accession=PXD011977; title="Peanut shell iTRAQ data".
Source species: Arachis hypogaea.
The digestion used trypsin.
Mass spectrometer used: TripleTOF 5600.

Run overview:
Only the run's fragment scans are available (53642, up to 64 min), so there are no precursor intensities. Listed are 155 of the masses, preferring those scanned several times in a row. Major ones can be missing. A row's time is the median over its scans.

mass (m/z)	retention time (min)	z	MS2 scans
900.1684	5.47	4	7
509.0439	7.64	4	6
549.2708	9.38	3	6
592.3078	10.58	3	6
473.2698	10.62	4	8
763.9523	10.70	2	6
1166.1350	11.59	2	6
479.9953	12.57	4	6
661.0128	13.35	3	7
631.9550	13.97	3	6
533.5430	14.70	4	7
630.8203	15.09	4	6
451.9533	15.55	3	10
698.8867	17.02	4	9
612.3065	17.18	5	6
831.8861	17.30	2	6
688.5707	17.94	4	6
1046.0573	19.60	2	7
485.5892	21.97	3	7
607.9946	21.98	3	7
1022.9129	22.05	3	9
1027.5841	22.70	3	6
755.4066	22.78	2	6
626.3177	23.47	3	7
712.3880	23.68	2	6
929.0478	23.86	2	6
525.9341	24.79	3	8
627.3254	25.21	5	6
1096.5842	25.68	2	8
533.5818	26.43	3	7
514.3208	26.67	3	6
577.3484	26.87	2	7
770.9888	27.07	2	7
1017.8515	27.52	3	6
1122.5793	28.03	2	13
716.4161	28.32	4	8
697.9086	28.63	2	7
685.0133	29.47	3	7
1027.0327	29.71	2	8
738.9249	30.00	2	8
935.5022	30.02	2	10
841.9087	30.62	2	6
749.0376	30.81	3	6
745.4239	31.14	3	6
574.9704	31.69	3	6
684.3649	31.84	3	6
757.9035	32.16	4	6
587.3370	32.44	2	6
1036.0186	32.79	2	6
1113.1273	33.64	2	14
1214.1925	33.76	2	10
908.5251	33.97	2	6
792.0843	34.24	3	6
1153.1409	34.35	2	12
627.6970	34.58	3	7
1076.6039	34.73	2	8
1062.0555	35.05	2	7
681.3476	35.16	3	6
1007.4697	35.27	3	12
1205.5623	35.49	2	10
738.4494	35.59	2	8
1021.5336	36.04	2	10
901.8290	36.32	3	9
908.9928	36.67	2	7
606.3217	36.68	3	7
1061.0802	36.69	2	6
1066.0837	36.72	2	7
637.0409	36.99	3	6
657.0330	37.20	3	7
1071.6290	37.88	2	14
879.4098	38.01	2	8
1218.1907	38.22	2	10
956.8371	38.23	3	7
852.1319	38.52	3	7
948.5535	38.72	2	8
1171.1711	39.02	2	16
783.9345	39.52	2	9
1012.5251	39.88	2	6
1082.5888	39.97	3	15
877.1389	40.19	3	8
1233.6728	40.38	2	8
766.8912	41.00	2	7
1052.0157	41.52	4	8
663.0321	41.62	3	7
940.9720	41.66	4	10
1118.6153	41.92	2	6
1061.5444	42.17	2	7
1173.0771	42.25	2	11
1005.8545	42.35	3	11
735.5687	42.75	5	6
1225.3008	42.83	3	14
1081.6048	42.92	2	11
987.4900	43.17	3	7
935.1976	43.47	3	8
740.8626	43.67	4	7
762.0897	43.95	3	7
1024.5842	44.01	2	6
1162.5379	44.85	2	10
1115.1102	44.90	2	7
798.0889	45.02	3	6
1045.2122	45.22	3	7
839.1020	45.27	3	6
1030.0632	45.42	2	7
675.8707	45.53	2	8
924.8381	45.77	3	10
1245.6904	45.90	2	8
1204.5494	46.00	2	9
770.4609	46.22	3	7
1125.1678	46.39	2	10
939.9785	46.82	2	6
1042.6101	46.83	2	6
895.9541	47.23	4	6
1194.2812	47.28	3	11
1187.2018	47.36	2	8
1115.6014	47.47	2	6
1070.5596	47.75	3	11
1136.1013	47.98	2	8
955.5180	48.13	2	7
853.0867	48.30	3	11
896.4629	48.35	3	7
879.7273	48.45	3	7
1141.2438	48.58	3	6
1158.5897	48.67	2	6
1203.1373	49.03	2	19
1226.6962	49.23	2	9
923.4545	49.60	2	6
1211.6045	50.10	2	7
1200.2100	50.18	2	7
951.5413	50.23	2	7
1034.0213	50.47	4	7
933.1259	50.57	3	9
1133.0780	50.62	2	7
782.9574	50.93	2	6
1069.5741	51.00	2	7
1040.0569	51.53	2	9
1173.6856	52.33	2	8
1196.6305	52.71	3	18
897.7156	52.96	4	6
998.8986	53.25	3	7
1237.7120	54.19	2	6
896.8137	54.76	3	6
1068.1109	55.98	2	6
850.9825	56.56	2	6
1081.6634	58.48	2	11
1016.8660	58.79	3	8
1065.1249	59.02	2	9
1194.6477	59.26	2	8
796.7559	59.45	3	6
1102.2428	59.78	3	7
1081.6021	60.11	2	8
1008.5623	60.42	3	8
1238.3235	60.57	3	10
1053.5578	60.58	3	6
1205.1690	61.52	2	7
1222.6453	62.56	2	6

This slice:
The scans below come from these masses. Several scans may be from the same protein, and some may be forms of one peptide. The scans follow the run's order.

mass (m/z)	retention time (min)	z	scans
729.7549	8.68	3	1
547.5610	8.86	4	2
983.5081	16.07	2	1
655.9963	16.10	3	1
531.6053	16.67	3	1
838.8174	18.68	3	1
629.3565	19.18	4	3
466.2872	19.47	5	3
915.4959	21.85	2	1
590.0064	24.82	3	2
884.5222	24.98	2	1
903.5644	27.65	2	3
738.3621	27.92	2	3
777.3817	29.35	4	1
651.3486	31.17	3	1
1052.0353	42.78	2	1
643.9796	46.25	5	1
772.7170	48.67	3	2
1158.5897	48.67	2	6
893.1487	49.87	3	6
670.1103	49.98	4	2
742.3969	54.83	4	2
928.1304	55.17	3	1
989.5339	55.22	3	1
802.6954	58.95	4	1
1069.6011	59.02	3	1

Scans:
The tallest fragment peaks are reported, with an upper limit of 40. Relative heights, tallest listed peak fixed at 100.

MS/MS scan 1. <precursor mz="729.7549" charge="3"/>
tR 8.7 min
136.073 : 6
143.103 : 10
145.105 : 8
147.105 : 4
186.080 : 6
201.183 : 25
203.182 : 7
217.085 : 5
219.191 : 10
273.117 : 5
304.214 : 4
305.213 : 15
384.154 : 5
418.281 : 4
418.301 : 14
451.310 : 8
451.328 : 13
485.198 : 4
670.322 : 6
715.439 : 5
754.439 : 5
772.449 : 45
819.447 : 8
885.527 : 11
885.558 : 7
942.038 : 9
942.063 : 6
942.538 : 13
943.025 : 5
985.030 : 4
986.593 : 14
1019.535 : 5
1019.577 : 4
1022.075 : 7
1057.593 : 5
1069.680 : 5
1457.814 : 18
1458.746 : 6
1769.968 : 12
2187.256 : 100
Identified fragments: 451.31 -> y1 | 1069.68 -> y4 | 1769.97 -> y12 | 418.30 -> b1 | 819.45 -> b6 | 1019.54 -> b8 | 2187.26 -> precursor | 305.21 -> tag ion
Peptide: [iTRAQ8plex]-IGGASEAEVGEK[iTRAQ8plex]K[iTRAQ8plex]
Confidence: 0.90
Protein: Chaperonin CPN60-2 (Ahy_B09g098393, A0A444XRR8)

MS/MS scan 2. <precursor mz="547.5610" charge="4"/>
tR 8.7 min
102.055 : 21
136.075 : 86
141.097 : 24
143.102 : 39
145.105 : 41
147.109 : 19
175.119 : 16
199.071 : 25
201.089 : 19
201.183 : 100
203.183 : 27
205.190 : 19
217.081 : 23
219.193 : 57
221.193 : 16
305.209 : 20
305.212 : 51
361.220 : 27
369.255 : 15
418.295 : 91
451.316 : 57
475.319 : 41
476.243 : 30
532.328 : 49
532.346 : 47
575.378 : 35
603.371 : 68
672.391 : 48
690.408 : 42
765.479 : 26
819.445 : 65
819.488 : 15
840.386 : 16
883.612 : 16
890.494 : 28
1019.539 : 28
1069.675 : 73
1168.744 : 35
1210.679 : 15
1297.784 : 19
Same neutral mass as scan 1, at another charge and at about the same time. Shared peaks include that scan's b1, b6, b8, y1 and y4.
Identified fragments: 451.32 -> y1 | 883.61 -> y2 | 1069.68 -> y4 | 1168.74 -> y5 | 1297.78 -> y6 | 418.30 -> b1 | 475.32 -> b2 | 532.35 -> b3 | 603.37 -> b4 | 690.41 -> b5 | 819.45 -> b6 | 890.49 -> b7 | 1019.54 -> b8 | 672.39 -> b5-H2O | 575.38 -> a4 | 199.07 -> int. SE-H2O | 217.08 -> int. SE | 102.06 -> imm. E | 305.21 -> tag ion
Peptide: [iTRAQ8plex]-IGGASEAEVGEK[iTRAQ8plex]K[iTRAQ8plex]
Confidence: 0.99
Protein: Chaperonin CPN60-2 (Ahy_B09g098393, A0A444XRR8)

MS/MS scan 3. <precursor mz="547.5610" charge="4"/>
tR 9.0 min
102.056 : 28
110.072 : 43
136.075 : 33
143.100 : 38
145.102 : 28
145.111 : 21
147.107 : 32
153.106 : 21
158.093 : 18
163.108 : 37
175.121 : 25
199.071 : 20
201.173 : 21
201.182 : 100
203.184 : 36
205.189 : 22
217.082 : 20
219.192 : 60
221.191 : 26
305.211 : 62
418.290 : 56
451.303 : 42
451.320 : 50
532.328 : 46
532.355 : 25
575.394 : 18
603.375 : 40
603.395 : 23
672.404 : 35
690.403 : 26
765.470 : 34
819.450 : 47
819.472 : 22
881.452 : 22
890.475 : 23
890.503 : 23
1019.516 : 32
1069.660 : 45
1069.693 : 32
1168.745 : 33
Same precursor as scan 2 and at about the same time. Shared peaks include that scan's b4, b5, b6, b7, b8, y1, y4 and y5.
Identified fragments: 451.32 -> y1 | 1069.69 -> y4 | 1168.75 -> y5 | 418.29 -> b1 | 532.33 -> b3 | 603.38 -> b4 | 690.40 -> b5 | 819.45 -> b6 | 890.48 -> b7 | 1019.52 -> b8 | 819.47 -> y10-H2O^2+ | 672.40 -> b5-H2O | 102.06 -> imm. E | 305.21 -> tag ion
Peptide: [iTRAQ8plex]-IGGASEAEVGEK[iTRAQ8plex]K[iTRAQ8plex]
Confidence: 0.99
Protein: Chaperonin CPN60-2 (Ahy_B09g098393, A0A444XRR8)

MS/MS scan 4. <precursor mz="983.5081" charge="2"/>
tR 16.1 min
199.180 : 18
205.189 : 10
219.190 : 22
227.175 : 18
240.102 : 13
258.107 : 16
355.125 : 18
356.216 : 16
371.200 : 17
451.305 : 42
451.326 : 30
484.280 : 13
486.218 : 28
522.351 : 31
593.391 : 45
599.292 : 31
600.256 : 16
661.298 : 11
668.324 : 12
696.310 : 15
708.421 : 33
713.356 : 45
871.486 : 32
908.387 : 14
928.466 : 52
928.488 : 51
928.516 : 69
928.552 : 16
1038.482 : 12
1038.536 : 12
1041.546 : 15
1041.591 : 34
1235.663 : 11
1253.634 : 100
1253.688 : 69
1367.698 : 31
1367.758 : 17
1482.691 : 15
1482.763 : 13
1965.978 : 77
Identified fragments: 451.33 -> y1 | 522.35 -> y2 | 593.39 -> y3 | 708.42 -> y4 | 871.49 -> y5 | 928.52 -> y6 | 1041.59 -> y7 | 1253.69 -> y9 | 1367.70 -> y10 | 1482.76 -> y11 | 227.18 -> b2 | 356.22 -> b3 | 484.28 -> b4 | 599.29 -> b5 | 713.36 -> b6 | 1235.66 -> y9-H2O | 696.31 -> b6-NH3 | 908.39 -> b8-NH3 | 199.18 -> a2 | 258.11 -> int. EQ | 486.22 -> int. LEQD
Peptide: LLEQDNPDLGYDAAK[iTRAQ8plex]
Confidence: 0.99
Protein: Chaperonin CPN60-2 (Ahy_B09g098393, A0A444XRR8)

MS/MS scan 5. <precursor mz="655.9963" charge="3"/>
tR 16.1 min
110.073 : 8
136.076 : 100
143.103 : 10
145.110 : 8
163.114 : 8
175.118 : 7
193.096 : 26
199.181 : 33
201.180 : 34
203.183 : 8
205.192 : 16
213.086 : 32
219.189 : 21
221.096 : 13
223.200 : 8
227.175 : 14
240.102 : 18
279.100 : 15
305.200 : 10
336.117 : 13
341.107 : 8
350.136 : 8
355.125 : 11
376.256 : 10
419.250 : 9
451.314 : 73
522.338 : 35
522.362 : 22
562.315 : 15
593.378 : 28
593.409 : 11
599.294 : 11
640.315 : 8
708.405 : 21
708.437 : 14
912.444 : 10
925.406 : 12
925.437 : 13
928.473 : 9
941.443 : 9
The same neutral mass as scan 4, in a different charge state and at about the same time. The peaks in common include scan 4's b2, b5, y1, y2 and y4.
Identified fragments: 451.31 -> y1 | 522.36 -> y2 | 708.41 -> y4 | 227.18 -> b2 | 599.29 -> b5 | 925.44 -> b8 | 199.18 -> a2 | 336.12 -> int. GYD | 350.14 -> int. YDA | 136.08 -> imm. Y
Peptide: LLEQDNPDLGYDAAK[iTRAQ8plex]
Confidence: 0.80
Protein: Chaperonin CPN60-2 (Ahy_B09g098393, A0A444XRR8), if the peptide is right

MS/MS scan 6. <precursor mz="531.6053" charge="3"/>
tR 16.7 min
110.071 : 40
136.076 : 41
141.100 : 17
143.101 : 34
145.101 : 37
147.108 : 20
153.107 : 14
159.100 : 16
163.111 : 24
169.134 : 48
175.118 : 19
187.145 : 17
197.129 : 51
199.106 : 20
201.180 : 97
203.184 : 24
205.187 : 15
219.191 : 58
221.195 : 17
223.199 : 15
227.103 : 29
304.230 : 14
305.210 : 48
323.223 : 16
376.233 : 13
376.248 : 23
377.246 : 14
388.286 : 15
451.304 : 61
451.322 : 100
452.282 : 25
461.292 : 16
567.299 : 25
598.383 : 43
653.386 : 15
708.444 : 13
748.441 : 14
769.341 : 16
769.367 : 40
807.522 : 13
Identified fragments: 451.32 -> y1 | 598.38 -> y2 | 452.28 -> b1 | 567.30 -> b2 | 769.37 -> b4 | 305.21 -> tag ion
Peptide: [iTRAQ8plex]-FDSDPEFK[iTRAQ8plex]
Confidence: 0.99
Protein: arginine--tRNA ligase (Ahy_B07g087421, A0A444YC37)

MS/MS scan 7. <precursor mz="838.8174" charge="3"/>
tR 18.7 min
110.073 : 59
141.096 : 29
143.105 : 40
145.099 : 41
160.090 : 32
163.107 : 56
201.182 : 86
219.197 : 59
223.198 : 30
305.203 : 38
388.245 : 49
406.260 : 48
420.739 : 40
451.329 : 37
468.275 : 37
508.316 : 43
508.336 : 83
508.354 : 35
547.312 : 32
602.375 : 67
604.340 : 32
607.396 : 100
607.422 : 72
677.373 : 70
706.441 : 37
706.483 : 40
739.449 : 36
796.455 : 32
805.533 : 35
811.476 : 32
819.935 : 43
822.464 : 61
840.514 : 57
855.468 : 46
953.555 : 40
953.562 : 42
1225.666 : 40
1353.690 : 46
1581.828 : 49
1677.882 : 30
Identified fragments: 508.34 -> y2 | 607.40 -> y3 | 706.48 -> y4 | 805.53 -> y5 | 406.26 -> b1 | 602.38 -> b3 | 739.45 -> b4 | 420.74 -> b5^2+ | 953.56 -> b6 | 1225.67 -> b9 | 677.37 -> b11^2+ | 1581.83 -> b13 | 819.94 -> b14^2+ | 855.47 -> b15^2+ | 822.46 -> b5-H2O | 468.28 -> b6-H2O^2+ | 547.31 -> b8-H2O^2+ | 604.34 -> b9-H2O^2+ | 110.07 -> imm. H
Peptide: [iTRAQ8plex]-TPVHTIASNAGVEGAVVVGK[iTRAQ8plex]
Confidence: 0.99
Protein: Chaperonin CPN60-2 (Ahy_B09g098393, A0A444XRR8)

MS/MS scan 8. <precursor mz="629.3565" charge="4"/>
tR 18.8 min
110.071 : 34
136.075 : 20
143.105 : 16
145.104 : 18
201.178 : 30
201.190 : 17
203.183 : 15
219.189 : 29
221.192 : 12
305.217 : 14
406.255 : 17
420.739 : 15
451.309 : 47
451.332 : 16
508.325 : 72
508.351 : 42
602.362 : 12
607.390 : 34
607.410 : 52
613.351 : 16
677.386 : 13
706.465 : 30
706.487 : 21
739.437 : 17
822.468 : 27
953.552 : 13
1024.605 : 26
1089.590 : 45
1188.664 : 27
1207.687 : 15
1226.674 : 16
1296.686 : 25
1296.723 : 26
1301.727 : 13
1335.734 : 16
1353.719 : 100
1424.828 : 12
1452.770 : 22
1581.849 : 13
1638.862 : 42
Same neutral mass as scan 7, in a different charge state and at about the same time. Recurring here: scan 7's b1, b4, b11^2+, b13, y3 and y4.
Identified fragments: 451.31 -> y1 | 607.41 -> y3 | 706.49 -> y4 | 406.26 -> b1 | 739.44 -> b4 | 1024.61 -> b7 | 613.35 -> b9^2+ | 1296.72 -> b10 | 1353.72 -> b11 | 677.39 -> b11^2+ | 1581.85 -> b13 | 1638.86 -> b14 | 822.47 -> b5-H2O | 1207.69 -> b9-H2O | 1335.73 -> b11-H2O | 110.07 -> imm. H
Peptide: [iTRAQ8plex]-TPVHTIASNAGVEGAVVVGK[iTRAQ8plex]
Confidence: 0.99
Protein: Chaperonin CPN60-2 (Ahy_B09g098393, A0A444XRR8)

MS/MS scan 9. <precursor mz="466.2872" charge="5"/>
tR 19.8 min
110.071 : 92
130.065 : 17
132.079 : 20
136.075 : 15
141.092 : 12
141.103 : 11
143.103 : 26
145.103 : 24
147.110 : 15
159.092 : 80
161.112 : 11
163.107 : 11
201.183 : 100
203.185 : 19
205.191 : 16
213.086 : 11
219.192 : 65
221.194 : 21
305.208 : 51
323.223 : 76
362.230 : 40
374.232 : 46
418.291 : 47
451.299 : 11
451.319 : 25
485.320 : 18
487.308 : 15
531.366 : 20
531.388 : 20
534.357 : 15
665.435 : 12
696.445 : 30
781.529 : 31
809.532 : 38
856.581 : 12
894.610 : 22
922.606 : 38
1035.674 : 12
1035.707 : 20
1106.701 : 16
Identified fragments: 418.29 -> b1 | 531.39 -> b2
Peptide: [iTRAQ8plex]-IISEFPVGFIDVVK[iTRAQ8plex]R
Confidence: 0.45
Protein: Uncharacterized protein (Ahy_Scaffold7g108329, A0A444WNX6), if the peptide is right

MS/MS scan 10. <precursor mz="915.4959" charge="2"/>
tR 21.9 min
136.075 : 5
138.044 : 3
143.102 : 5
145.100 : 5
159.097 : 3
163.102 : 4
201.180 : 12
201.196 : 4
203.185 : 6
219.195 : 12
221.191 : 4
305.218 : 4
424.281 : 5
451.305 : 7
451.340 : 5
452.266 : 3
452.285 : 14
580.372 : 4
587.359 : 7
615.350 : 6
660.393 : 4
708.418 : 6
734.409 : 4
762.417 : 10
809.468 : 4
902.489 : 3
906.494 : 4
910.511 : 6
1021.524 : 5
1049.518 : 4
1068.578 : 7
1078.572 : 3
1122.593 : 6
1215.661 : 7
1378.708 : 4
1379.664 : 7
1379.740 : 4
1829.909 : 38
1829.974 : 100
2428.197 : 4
Identified fragments: 708.42 -> y4 | 809.47 -> y5 | 910.51 -> y6 | 1068.58 -> y8 | 1215.66 -> y9 | 1378.71 -> y10 | 452.29 -> b1 | 615.35 -> b2 | 762.42 -> b3 | 1021.52 -> b6 | 1122.59 -> b7 | 1379.66 -> b10 | 902.49 -> b5-H2O | 424.28 -> a1 | 587.36 -> a2 | 734.41 -> a3 | 906.49 -> precursor-H2O^2+ | 136.08 -> imm. Y
Peptide: [iTRAQ8plex]-FYFSATTGAEK[iTRAQ8plex]
Confidence: 0.99
Protein: Co-chaperone protein p23 (Ahy_B09g099264, A0A444XTA9)

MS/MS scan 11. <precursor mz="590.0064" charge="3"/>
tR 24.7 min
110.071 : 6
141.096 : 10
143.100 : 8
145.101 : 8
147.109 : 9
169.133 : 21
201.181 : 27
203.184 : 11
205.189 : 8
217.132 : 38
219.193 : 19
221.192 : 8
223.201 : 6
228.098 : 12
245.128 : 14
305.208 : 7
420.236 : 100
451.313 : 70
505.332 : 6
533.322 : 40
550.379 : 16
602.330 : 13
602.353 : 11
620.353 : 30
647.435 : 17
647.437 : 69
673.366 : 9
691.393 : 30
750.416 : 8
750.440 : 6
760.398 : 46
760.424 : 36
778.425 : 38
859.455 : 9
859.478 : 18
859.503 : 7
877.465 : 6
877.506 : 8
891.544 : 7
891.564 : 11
Identified fragments: 451.31 -> y1 | 550.38 -> y2 | 647.44 -> y3 | 891.56 -> y5 | 420.24 -> b1 | 533.32 -> b2 | 620.35 -> b3 | 691.39 -> b4 | 778.43 -> b5 | 877.51 -> b6 | 602.35 -> b3-H2O | 760.42 -> b5-H2O | 859.48 -> b6-H2O | 505.33 -> a2 | 217.13 -> int. PF-CO | 245.13 -> int. PF
Peptide: [iTRAQ8plex]-DISASVPFPVK[iTRAQ8plex]
Confidence: 0.99
Protein: Dolichyl-diphosphooligosaccharide--protein glycosyltransferase subunit 1 (Ahy_A08g037775, A0A445BRX5)

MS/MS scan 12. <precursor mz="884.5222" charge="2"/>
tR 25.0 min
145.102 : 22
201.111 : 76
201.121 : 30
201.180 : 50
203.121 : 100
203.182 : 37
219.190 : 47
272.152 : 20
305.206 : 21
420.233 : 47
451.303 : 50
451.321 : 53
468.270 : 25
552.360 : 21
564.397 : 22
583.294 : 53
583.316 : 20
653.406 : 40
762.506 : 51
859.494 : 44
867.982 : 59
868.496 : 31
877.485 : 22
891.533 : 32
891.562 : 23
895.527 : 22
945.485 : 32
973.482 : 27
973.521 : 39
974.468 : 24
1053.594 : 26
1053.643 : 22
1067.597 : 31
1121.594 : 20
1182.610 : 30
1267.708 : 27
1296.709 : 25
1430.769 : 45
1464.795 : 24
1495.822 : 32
Same neutral mass as scan 11, in a different charge state and at about the same time. Recurring here: scan 11's b1, y1 and y5.
Identified fragments: 451.32 -> y1 | 891.56 -> y5 | 420.23 -> b1 | 877.49 -> b6 | 1121.59 -> b8 | 859.49 -> b6-H2O
Peptide: [iTRAQ8plex]-DISASVPFPVK[iTRAQ8plex]
Confidence: 0.90
Protein: Dolichyl-diphosphooligosaccharide--protein glycosyltransferase subunit 1 (Ahy_A08g037775, A0A445BRX5)

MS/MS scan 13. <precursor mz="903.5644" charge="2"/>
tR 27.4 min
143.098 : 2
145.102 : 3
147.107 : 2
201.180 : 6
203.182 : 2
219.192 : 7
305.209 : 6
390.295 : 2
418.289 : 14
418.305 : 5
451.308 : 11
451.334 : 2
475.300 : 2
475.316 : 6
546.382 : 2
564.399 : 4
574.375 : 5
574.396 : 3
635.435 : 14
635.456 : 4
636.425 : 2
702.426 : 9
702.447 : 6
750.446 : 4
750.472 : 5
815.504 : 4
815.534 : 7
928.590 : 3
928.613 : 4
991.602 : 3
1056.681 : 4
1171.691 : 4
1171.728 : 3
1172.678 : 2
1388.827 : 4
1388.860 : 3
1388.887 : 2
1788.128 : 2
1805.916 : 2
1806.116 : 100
Identified fragments: 564.40 -> y2 | 635.44 -> y3 | 750.47 -> y4 | 991.60 -> y6 | 1388.83 -> y10 | 418.29 -> b1 | 475.32 -> b2 | 574.40 -> b3 | 702.45 -> b4 | 815.53 -> b5 | 928.61 -> b6 | 1056.68 -> b7 | 1171.69 -> b8 | 390.30 -> a1 | 546.38 -> a3 | 1806.12 -> precursor | 305.21 -> tag ion
Peptide: [iTRAQ8plex]-IGVQIIQN[Deamidated]ALK[iTRAQ8plex]
Confidence: 0.99
Protein: Chaperonin CPN60-2 (Ahy_B09g098393, A0A444XRR8)

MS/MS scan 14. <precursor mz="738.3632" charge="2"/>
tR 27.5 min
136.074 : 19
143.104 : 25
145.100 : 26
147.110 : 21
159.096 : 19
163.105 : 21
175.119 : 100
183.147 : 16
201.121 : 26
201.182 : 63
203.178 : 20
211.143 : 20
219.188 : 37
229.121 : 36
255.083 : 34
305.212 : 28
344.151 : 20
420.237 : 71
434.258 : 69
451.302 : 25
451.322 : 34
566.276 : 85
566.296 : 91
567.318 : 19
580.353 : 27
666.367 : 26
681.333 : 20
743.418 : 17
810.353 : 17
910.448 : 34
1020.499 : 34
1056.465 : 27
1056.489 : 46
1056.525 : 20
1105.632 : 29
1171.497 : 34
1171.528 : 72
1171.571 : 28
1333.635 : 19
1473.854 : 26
Identified fragments: 175.12 -> y1 | 566.30 -> y4 | 681.33 -> y5 | 810.35 -> y6 | 1056.49 -> y8 | 420.24 -> b1 | 567.32 -> b2 | 666.37 -> b3 | 910.45 -> b5 | 136.07 -> imm. Y | 305.21 -> tag ion
Peptide: [iTRAQ8plex]-DFVEDLYDR
Confidence: 0.95
Protein: Nuclear cap-binding protein subunit 1 (Ahy_A06g029507, A0A445CTD5)

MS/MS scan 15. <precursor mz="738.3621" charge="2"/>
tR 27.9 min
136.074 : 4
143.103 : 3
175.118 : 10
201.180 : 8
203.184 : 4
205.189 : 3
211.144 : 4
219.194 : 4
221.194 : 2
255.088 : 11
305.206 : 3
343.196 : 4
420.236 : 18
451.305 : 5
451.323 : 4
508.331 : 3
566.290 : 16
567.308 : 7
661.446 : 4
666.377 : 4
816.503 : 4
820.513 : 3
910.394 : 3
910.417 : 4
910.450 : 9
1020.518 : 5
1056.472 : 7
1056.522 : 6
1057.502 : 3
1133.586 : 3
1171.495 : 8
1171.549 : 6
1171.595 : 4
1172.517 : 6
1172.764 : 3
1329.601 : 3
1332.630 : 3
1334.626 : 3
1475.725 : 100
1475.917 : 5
Same precursor as scan 14 and at about the same time. The peaks in common include that scan's b1, b2, b3, b5, y1 and y4.
Identified fragments: 175.12 -> y1 | 566.29 -> y4 | 420.24 -> b1 | 567.31 -> b2 | 666.38 -> b3 | 910.45 -> b5 | 1475.73 -> precursor | 136.07 -> imm. Y
Peptide: [iTRAQ8plex]-DFVEDLYDR
Confidence: 0.99
Protein: Nuclear cap-binding protein subunit 1 (Ahy_A06g029507, A0A445CTD5)

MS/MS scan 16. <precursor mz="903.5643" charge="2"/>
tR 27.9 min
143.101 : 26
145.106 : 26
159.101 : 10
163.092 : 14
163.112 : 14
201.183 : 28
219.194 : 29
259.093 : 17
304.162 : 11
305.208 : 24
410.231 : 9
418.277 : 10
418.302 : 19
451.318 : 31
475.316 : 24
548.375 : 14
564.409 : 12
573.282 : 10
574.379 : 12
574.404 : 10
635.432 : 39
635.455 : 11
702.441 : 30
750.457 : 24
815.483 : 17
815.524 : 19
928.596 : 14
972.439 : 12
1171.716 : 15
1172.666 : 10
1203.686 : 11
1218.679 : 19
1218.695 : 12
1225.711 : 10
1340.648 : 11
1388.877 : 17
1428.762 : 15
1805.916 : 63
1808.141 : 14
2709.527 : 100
The same precursor as scan 13. The peaks in common include that scan's b2, b4, b5, b6, b8, y2, y3 and y4.
Identified fragments: 451.32 -> y1 | 564.41 -> y2 | 635.43 -> y3 | 750.46 -> y4 | 418.30 -> b1 | 475.32 -> b2 | 574.38 -> b3 | 702.44 -> b4 | 815.52 -> b5 | 928.60 -> b6 | 1171.72 -> b8 | 1225.71 -> b9-NH3 | 305.21 -> tag ion
Peptide: [iTRAQ8plex]-IGVQIIQN[Deamidated]ALK[iTRAQ8plex]
Confidence: 0.98
Protein: Chaperonin CPN60-2 (Ahy_B09g098393, A0A444XRR8)

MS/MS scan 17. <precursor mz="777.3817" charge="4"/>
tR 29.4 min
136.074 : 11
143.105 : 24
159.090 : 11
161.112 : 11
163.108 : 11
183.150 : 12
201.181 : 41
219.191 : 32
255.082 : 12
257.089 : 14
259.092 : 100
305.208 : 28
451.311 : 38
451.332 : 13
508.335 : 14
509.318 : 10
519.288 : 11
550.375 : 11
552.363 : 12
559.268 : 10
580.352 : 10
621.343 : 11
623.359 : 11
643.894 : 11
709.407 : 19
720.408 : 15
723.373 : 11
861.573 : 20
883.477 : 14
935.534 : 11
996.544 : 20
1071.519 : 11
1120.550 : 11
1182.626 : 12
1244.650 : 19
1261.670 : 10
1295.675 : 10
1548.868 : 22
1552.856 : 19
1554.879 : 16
Identified fragments: 451.31 -> y1 | 508.34 -> y2 | 623.36 -> y3 | 1120.55 -> b13^2+ | 159.09 -> imm. W
Peptide: [iTRAQ8plex]-VDWDK[iTRAQ8plex]WVDEDDEVDEDGK[iTRAQ8plex]
Confidence: 0.60
Protein: Co-chaperone protein p23 (Ahy_B09g099264, A0A444XTA9), if the peptide is right

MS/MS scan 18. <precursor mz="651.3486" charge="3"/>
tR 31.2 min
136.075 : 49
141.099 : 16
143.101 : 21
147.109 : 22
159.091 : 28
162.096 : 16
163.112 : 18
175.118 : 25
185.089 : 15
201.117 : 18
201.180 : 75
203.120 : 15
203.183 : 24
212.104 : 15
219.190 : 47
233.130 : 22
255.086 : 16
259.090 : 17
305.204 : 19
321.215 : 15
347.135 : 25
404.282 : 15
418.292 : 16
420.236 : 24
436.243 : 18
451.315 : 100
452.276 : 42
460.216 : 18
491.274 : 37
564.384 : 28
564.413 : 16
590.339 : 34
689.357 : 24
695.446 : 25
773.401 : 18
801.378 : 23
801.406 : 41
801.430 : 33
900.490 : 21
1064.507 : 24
Identified fragments: 451.32 -> y1 | 564.41 -> y2 | 695.45 -> y3 | 452.28 -> b1 | 801.41 -> b4 | 900.49 -> b5 | 136.08 -> imm. Y
Peptide: [iTRAQ8plex]-FYGEVTQQMLK[iTRAQ8plex]
Confidence: 0.99
Protein: Phosphoribulokinase (Ahy_Scaffold1g107368, A0A444WVJ5)

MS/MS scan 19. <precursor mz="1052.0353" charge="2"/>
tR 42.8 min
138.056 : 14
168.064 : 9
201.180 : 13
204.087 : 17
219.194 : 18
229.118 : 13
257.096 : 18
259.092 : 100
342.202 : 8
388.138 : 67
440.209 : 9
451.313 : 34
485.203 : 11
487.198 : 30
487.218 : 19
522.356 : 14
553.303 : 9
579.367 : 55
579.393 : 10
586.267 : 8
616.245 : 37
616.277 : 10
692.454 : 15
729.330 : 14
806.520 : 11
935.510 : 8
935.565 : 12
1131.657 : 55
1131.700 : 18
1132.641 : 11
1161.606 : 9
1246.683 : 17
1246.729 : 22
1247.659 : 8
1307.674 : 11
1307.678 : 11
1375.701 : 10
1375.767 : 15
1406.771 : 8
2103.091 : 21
Identified fragments: no assignments
Peptide: no peptide assigned

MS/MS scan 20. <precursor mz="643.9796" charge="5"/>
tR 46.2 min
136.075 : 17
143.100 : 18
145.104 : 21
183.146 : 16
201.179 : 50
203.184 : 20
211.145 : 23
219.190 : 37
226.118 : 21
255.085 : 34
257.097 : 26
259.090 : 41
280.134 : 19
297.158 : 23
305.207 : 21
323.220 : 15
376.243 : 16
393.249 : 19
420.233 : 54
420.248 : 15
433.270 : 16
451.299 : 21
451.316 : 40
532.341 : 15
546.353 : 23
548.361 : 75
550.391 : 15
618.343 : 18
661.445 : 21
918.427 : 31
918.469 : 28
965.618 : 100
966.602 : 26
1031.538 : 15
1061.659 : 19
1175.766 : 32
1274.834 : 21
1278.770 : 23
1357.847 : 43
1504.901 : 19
Identified fragments: 451.32 -> y1 | 548.36 -> y2 | 661.45 -> y3 | 1278.77 -> y9 | 420.23 -> b1 | 965.62 -> b3 | 1175.77 -> b5 | 1274.83 -> b6 | 1357.85 -> b7-H2O | 1504.90 -> b8-H2O
Peptide: [iTRAQ8plex]-DLK[iTRAQ8plex]PLVTFLQSSPQAAHILPK[iTRAQ8plex]
Confidence: 0.90
Protein: Dolichyl-diphosphooligosaccharide--protein glycosyltransferase subunit 1 (Ahy_A08g037775, A0A445BRX5)

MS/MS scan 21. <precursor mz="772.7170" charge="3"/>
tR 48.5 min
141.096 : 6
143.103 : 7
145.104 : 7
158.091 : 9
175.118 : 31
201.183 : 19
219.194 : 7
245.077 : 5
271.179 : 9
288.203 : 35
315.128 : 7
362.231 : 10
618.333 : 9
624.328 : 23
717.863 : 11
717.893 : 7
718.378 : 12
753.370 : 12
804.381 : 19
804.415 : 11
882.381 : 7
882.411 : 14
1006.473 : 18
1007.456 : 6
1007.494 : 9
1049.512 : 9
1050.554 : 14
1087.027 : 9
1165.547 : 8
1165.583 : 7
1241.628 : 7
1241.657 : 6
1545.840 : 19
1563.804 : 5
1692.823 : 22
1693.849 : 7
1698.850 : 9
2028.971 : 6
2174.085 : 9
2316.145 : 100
Identified fragments: 175.12 -> y1 | 288.20 -> y2 | 618.33 -> y5 | 804.42 -> y7 | 1050.55 -> y9 | 1165.58 -> y10 | 717.89 -> y12^2+ | 1563.80 -> y13 | 1692.82 -> y14 | 362.23 -> b1 | 624.33 -> b3 | 753.37 -> b4 | 882.41 -> b5 | 1698.85 -> b12 | 2028.97 -> b15 | 158.09 -> y1-NH3 | 271.18 -> y2-NH3 | 1006.47 -> b15-NH3^2+ | 2316.15 -> precursor | 245.08 -> int. DE | 315.13 -> int. GEQ
Peptide: [iTRAQ8plex]-GFDEEIRDFVGEQMALR
Confidence: 0.99
Protein: Glutathione reductase (Ahy_B06g079905, A0A444YGG9)

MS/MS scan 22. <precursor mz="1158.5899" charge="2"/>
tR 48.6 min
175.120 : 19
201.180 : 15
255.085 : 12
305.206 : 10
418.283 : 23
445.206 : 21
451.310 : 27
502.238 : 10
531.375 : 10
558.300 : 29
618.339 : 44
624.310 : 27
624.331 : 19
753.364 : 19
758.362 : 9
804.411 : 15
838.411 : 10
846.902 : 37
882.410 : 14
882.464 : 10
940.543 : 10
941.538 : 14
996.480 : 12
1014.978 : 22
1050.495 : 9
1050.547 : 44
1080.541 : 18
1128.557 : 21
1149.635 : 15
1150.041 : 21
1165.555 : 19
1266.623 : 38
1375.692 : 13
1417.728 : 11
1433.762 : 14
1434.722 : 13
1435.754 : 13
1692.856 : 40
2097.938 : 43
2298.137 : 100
Same neutral mass as scan 21, in a different charge state and at about the same time. Shared peaks include scan 21's b3, b4, b5, y1, y5, y7, y9 and y14.
Identified fragments: 175.12 -> y1 | 618.34 -> y5 | 804.41 -> y7 | 1050.55 -> y9 | 1165.56 -> y10 | 1692.86 -> y14 | 624.33 -> b3 | 753.36 -> b4 | 882.41 -> b5 | 1266.62 -> b8 | 1014.98 -> b15^2+ | 1417.73 -> y12-NH3 | 838.41 -> y14-NH3^2+
Peptide: [iTRAQ8plex]-GFDEEIRDFVGEQMALR
Confidence: 0.99
Protein: Glutathione reductase (Ahy_B06g079905, A0A444YGG9)

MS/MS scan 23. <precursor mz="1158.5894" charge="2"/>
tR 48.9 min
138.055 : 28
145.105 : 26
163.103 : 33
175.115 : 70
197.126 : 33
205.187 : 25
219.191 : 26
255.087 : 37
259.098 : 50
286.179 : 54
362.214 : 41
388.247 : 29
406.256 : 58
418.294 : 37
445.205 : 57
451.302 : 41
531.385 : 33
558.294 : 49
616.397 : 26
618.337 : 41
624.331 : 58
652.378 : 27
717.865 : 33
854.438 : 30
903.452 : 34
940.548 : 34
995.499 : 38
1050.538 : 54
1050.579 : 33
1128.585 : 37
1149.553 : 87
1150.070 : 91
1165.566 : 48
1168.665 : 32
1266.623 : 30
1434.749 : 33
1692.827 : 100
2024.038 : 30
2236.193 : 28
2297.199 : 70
Same precursor as scan 22 and at about the same time. Recurring here: that scan's b3, b8, y5, y9, y10 and y14.
Identified fragments: 618.34 -> y5 | 1050.54 -> y9 | 1165.57 -> y10 | 1434.75 -> y12 | 1692.83 -> y14 | 624.33 -> b3 | 995.50 -> b6 | 1266.62 -> b8 | 1150.07 -> precursor-NH3^2+
Peptide: [iTRAQ8plex]-GFDEEIRDFVGEQMALR
Confidence: 0.90
Protein: Glutathione reductase (Ahy_B06g079905, A0A444YGG9)

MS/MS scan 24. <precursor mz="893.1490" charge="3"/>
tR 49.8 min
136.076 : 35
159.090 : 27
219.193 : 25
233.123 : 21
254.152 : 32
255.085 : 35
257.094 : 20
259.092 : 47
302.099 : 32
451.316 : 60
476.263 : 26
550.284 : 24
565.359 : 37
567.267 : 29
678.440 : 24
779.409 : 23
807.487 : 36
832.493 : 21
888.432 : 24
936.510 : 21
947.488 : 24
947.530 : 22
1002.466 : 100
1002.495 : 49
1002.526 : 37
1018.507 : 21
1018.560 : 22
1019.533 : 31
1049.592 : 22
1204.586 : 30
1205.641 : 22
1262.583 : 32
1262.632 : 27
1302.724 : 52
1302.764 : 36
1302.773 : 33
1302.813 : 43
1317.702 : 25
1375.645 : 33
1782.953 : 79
Identified fragments: 451.32 -> y1 | 565.36 -> y2 | 678.44 -> y3 | 807.49 -> y4 | 1302.76 -> y9 | 888.43 -> b5 | 1002.50 -> b6 | 1262.58 -> b8 | 136.08 -> imm. Y
Peptide: [iTRAQ8plex]-GESFYNPYIPGVLEELNK[iTRAQ8plex]
Confidence: 0.90
Protein: arginine--tRNA ligase (Ahy_B07g087421, A0A444YC37)

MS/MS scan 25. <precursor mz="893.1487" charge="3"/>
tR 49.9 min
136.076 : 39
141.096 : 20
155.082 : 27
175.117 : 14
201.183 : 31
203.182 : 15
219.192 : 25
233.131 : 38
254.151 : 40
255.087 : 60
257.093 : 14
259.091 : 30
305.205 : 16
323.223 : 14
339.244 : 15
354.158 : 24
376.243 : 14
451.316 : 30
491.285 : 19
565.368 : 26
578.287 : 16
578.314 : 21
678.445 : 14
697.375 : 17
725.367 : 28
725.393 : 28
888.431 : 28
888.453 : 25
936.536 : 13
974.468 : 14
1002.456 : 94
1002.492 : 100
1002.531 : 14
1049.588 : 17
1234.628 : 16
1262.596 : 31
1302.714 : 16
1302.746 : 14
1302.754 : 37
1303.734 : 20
The same precursor as scan 24 and at about the same time. The peaks in common include that scan's b5, b6, b8, y1, y2, y3 and y9.
Identified fragments: 451.32 -> y1 | 565.37 -> y2 | 678.45 -> y3 | 936.54 -> y5 | 1302.75 -> y9 | 491.29 -> b2 | 578.31 -> b3 | 725.37 -> b4 | 888.43 -> b5 | 1002.49 -> b6 | 1262.60 -> b8 | 254.15 -> int. PGV | 136.08 -> imm. Y
Peptide: [iTRAQ8plex]-GESFYNPYIPGVLEELNK[iTRAQ8plex]
Confidence: 0.99
Protein: arginine--tRNA ligase (Ahy_B07g087421, A0A444YC37)

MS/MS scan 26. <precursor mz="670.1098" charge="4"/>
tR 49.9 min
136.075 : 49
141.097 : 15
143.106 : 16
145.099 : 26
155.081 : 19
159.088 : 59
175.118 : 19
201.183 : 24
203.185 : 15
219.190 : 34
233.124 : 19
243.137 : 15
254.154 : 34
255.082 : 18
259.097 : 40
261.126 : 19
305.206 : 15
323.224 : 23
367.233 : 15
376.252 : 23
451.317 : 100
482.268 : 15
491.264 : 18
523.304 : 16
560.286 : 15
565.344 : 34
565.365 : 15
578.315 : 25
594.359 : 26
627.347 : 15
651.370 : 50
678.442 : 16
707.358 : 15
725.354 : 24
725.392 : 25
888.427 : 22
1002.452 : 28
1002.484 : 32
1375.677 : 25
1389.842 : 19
The same neutral mass as scan 25, in a different charge state and at about the same time. Shared peaks include scan 25's b3, b5, b6, y1, y2 and y3.
Identified fragments: 451.32 -> y1 | 565.37 -> y2 | 678.44 -> y3 | 578.32 -> b3 | 888.43 -> b5 | 1002.48 -> b6 | 1375.68 -> b9 | 594.36 -> y8-H2O^2+ | 707.36 -> b4-H2O | 367.23 -> int. IPGV | 627.35 -> int. PYIPGV | 136.08 -> imm. Y
Peptide: [iTRAQ8plex]-GESFYNPYIPGVLEELNK[iTRAQ8plex]
Confidence: 0.90
Protein: arginine--tRNA ligase (Ahy_B07g087421, A0A444YC37)

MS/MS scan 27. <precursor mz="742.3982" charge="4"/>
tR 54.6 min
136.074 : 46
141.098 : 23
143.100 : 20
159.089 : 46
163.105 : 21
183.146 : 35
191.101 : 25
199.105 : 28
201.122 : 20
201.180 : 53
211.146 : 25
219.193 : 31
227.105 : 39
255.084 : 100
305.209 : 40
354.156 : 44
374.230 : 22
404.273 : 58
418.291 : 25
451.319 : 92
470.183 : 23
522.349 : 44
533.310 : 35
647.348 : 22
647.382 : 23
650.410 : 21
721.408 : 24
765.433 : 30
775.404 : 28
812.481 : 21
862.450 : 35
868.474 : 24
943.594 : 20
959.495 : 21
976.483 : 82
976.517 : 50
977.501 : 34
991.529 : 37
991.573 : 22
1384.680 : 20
Identified fragments: 451.32 -> y1 | 522.35 -> y2 | 650.41 -> y3 | 765.43 -> y4 | 991.53 -> y6 | 404.27 -> b1 | 533.31 -> b2 | 775.40 -> b5 | 862.45 -> b6 | 976.48 -> b7 | 1384.68 -> b11-H2O | 470.18 -> int. PEN[Deamidated]Q | 305.21 -> tag ion
Peptide: [iTRAQ8plex]-VENAGSNPISEILLSFPEN[Deamidated]QAK[iTRAQ8plex]
Confidence: 0.90
Protein: Dolichyl-diphosphooligosaccharide--protein glycosyltransferase subunit 1 (Ahy_A08g037775, A0A445BRX5)

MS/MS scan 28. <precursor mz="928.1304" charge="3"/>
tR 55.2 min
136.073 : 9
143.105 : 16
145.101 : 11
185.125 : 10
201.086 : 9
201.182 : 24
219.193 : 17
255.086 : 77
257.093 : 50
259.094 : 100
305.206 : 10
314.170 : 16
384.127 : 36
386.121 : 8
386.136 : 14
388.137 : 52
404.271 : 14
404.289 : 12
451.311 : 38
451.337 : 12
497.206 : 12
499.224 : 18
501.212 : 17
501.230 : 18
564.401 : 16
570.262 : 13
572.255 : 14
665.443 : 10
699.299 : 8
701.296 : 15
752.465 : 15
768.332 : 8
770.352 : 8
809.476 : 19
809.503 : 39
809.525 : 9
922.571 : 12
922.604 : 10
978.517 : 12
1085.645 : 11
Identified fragments: 404.29 -> b1 | 978.52 -> b7
Peptide: [iTRAQ8plex]-VTGASEEMISTLNQLQSEAENAR
Confidence: 0.60
Protein: WEB family protein (Ahy_B01g052034, A0A445ANE6), if the peptide is right

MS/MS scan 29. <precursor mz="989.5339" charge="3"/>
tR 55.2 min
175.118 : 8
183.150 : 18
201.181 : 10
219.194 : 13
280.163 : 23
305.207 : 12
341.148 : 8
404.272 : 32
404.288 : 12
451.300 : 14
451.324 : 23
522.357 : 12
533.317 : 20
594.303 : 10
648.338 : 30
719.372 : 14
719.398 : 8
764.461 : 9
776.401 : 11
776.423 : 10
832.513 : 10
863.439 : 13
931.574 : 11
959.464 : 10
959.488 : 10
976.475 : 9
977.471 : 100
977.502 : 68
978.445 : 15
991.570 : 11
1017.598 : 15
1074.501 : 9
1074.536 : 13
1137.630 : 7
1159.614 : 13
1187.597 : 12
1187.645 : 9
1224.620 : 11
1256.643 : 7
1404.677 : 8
Same neutral mass as scan 27, at another charge. A modification may sit on another residue here, which would move the fragments between the two sites. Recurring here: scan 27's b2, y1 and y2.
Identified fragments: 451.32 -> y1 | 522.36 -> y2 | 764.46 -> y4 | 1137.63 -> y7 | 404.29 -> b1 | 533.32 -> b2 | 648.34 -> b3 | 719.40 -> b4 | 776.40 -> b5 | 863.44 -> b6 | 977.47 -> b7 | 1074.54 -> b8 | 959.46 -> b7-H2O | 1256.64 -> b10-H2O | 341.15 -> int. PEN
Peptide: [iTRAQ8plex]-VEN[Deamidated]AGSNPISEILLSFPENQAK[iTRAQ8plex]
Confidence: 0.95
Protein: Dolichyl-diphosphooligosaccharide--protein glycosyltransferase subunit 1 (Ahy_A08g037775, A0A445BRX5)

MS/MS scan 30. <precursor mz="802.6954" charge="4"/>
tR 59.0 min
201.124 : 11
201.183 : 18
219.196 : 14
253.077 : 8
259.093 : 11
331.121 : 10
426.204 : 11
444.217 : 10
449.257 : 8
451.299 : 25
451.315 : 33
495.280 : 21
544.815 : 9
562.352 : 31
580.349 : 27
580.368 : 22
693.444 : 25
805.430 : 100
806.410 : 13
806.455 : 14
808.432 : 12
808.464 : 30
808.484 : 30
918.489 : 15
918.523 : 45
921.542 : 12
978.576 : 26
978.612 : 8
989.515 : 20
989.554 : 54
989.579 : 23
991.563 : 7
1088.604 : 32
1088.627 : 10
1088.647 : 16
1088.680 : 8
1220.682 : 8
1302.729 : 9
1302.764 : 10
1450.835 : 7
Identified fragments: 451.32 -> y1 | 580.37 -> y2 | 693.44 -> y3 | 808.46 -> y4 | 921.54 -> y5 | 978.58 -> y6 | 1220.68 -> y8 | 562.35 -> b3 | 805.43 -> b5 | 918.52 -> b6 | 989.55 -> b7 | 1088.63 -> b8 | 1302.76 -> b10 | 259.09 -> int. EE
Peptide: [iTRAQ8plex]-SGLQDLAVLTGGDLITEELGLN[Deamidated]LEK[iTRAQ8plex]
Confidence: 0.99
Protein: Chaperonin CPN60-2 (Ahy_B09g098393, A0A444XRR8)

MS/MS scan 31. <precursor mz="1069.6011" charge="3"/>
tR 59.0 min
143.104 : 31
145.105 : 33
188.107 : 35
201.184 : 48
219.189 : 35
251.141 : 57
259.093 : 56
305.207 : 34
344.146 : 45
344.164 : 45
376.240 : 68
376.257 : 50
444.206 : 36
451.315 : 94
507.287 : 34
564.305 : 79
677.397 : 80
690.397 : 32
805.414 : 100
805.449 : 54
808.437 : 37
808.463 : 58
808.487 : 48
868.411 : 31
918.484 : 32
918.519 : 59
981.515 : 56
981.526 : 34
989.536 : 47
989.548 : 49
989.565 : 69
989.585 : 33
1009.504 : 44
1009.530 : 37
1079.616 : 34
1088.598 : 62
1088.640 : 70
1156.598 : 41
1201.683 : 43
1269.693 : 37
Relative to scan 30, this peptide measures about 0.97 Da lighter. Shared peaks include that scan's b6, b7, b8 and y1.
Identified fragments: 451.32 -> y1 | 1201.68 -> y20^2+ | 690.40 -> b4 | 805.45 -> b5 | 918.52 -> b6 | 989.57 -> b7 | 1088.64 -> b8
Peptide: [iTRAQ8plex]-SGLQDLAVLTGGDLITEELGLNLEK[iTRAQ8plex]
Confidence: 0.90
Protein: Chaperonin CPN60-2 (Ahy_B09g098393, A0A444XRR8)

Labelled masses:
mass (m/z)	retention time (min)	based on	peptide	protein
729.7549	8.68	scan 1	[iTRAQ8plex]-IGGASEAEVGEK[iTRAQ8plex]K[iTRAQ8plex]	Chaperonin CPN60-2 (A0A444XRR8)
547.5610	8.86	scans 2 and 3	[iTRAQ8plex]-IGGASEAEVGEK[iTRAQ8plex]K[iTRAQ8plex]	Chaperonin CPN60-2 (A0A444XRR8)
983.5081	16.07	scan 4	LLEQDNPDLGYDAAK[iTRAQ8plex]	Chaperonin CPN60-2 (A0A444XRR8)
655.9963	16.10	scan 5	LLEQDNPDLGYDAAK[iTRAQ8plex] (uncertain)	Chaperonin CPN60-2 (A0A444XRR8), if the peptide is right
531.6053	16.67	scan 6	[iTRAQ8plex]-FDSDPEFK[iTRAQ8plex]	arginine--tRNA ligase (A0A444YC37)
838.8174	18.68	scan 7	[iTRAQ8plex]-TPVHTIASNAGVEGAVVVGK[iTRAQ8plex]	Chaperonin CPN60-2 (A0A444XRR8)
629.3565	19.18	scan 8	[iTRAQ8plex]-TPVHTIASNAGVEGAVVVGK[iTRAQ8plex]	Chaperonin CPN60-2 (A0A444XRR8)
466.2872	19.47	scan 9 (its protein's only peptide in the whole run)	[iTRAQ8plex]-IISEFPVGFIDVVK[iTRAQ8plex]R (only a guess)	Uncharacterized protein (A0A444WNX6), if the peptide is right (rests on one peptide)
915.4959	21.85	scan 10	[iTRAQ8plex]-FYFSATTGAEK[iTRAQ8plex]	Co-chaperone protein p23 (A0A444XTA9)
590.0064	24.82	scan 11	[iTRAQ8plex]-DISASVPFPVK[iTRAQ8plex]	Dolichyl-diphosphooligosaccharide--protein glycosyltransferase subunit 1 (A0A445BRX5)
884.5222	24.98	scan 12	[iTRAQ8plex]-DISASVPFPVK[iTRAQ8plex]	Dolichyl-diphosphooligosaccharide--protein glycosyltransferase subunit 1 (A0A445BRX5)
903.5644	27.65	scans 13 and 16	[iTRAQ8plex]-IGVQIIQN[Deamidated]ALK[iTRAQ8plex]	Chaperonin CPN60-2 (A0A444XRR8)
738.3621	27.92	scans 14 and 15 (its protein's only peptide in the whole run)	[iTRAQ8plex]-DFVEDLYDR	Nuclear cap-binding protein subunit 1 (A0A445CTD5) (rests on one peptide)
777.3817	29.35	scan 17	[iTRAQ8plex]-VDWDK[iTRAQ8plex]WVDEDDEVDEDGK[iTRAQ8plex] (uncertain)	Co-chaperone protein p23 (A0A444XTA9), if the peptide is right
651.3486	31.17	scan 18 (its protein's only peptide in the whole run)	[iTRAQ8plex]-FYGEVTQQMLK[iTRAQ8plex]	Phosphoribulokinase (A0A444WVJ5) (rests on one peptide)
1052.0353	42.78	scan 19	unassigned	-
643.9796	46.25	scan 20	[iTRAQ8plex]-DLK[iTRAQ8plex]PLVTFLQSSPQAAHILPK[iTRAQ8plex]	Dolichyl-diphosphooligosaccharide--protein glycosyltransferase subunit 1 (A0A445BRX5)
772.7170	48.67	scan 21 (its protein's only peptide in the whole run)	[iTRAQ8plex]-GFDEEIRDFVGEQMALR	Glutathione reductase (A0A444YGG9) (rests on one peptide)
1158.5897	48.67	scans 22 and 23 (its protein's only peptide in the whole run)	[iTRAQ8plex]-GFDEEIRDFVGEQMALR	Glutathione reductase (A0A444YGG9) (rests on one peptide)
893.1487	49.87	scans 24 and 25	[iTRAQ8plex]-GESFYNPYIPGVLEELNK[iTRAQ8plex]	arginine--tRNA ligase (A0A444YC37)
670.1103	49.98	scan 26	[iTRAQ8plex]-GESFYNPYIPGVLEELNK[iTRAQ8plex]	arginine--tRNA ligase (A0A444YC37)
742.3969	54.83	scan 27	[iTRAQ8plex]-VENAGSNPISEILLSFPEN[Deamidated]QAK[iTRAQ8plex]	Dolichyl-diphosphooligosaccharide--protein glycosyltransferase subunit 1 (A0A445BRX5)
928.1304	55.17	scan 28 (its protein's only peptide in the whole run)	[iTRAQ8plex]-VTGASEEMISTLNQLQSEAENAR (uncertain)	WEB family protein (A0A445ANE6), if the peptide is right (rests on one peptide)
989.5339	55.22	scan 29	[iTRAQ8plex]-VEN[Deamidated]AGSNPISEILLSFPENQAK[iTRAQ8plex]	Dolichyl-diphosphooligosaccharide--protein glycosyltransferase subunit 1 (A0A445BRX5)
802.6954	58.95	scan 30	[iTRAQ8plex]-SGLQDLAVLTGGDLITEELGLN[Deamidated]LEK[iTRAQ8plex]	Chaperonin CPN60-2 (A0A444XRR8)
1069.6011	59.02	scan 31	[iTRAQ8plex]-SGLQDLAVLTGGDLITEELGLNLEK[iTRAQ8plex]	Chaperonin CPN60-2 (A0A444XRR8)

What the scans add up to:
- Scans 1, 2, 3, 4, 7, 8, 13, 16, 30 and 31: 5 peptides of Chaperonin CPN60-2 (Ahy_B09g098393, A0A444XRR8). These scans cover residues 318-342, 412-424 and 469-514 of its 580 residues. Scan 5 may belong here too.
- Scans 6, 24, 25 and 26: 2 peptides of arginine--tRNA ligase (Ahy_B07g087421, A0A444YC37). These scans cover residues 275-282 and 329-346 of its 648 residues.
- Scans 11, 12, 20, 27 and 29: 3 peptides of Dolichyl-diphosphooligosaccharide--protein glycosyltransferase subunit 1 (Ahy_A08g037775, A0A445BRX5). These scans cover residues 51-72, 392-402 and 544-564 of its 627 residues.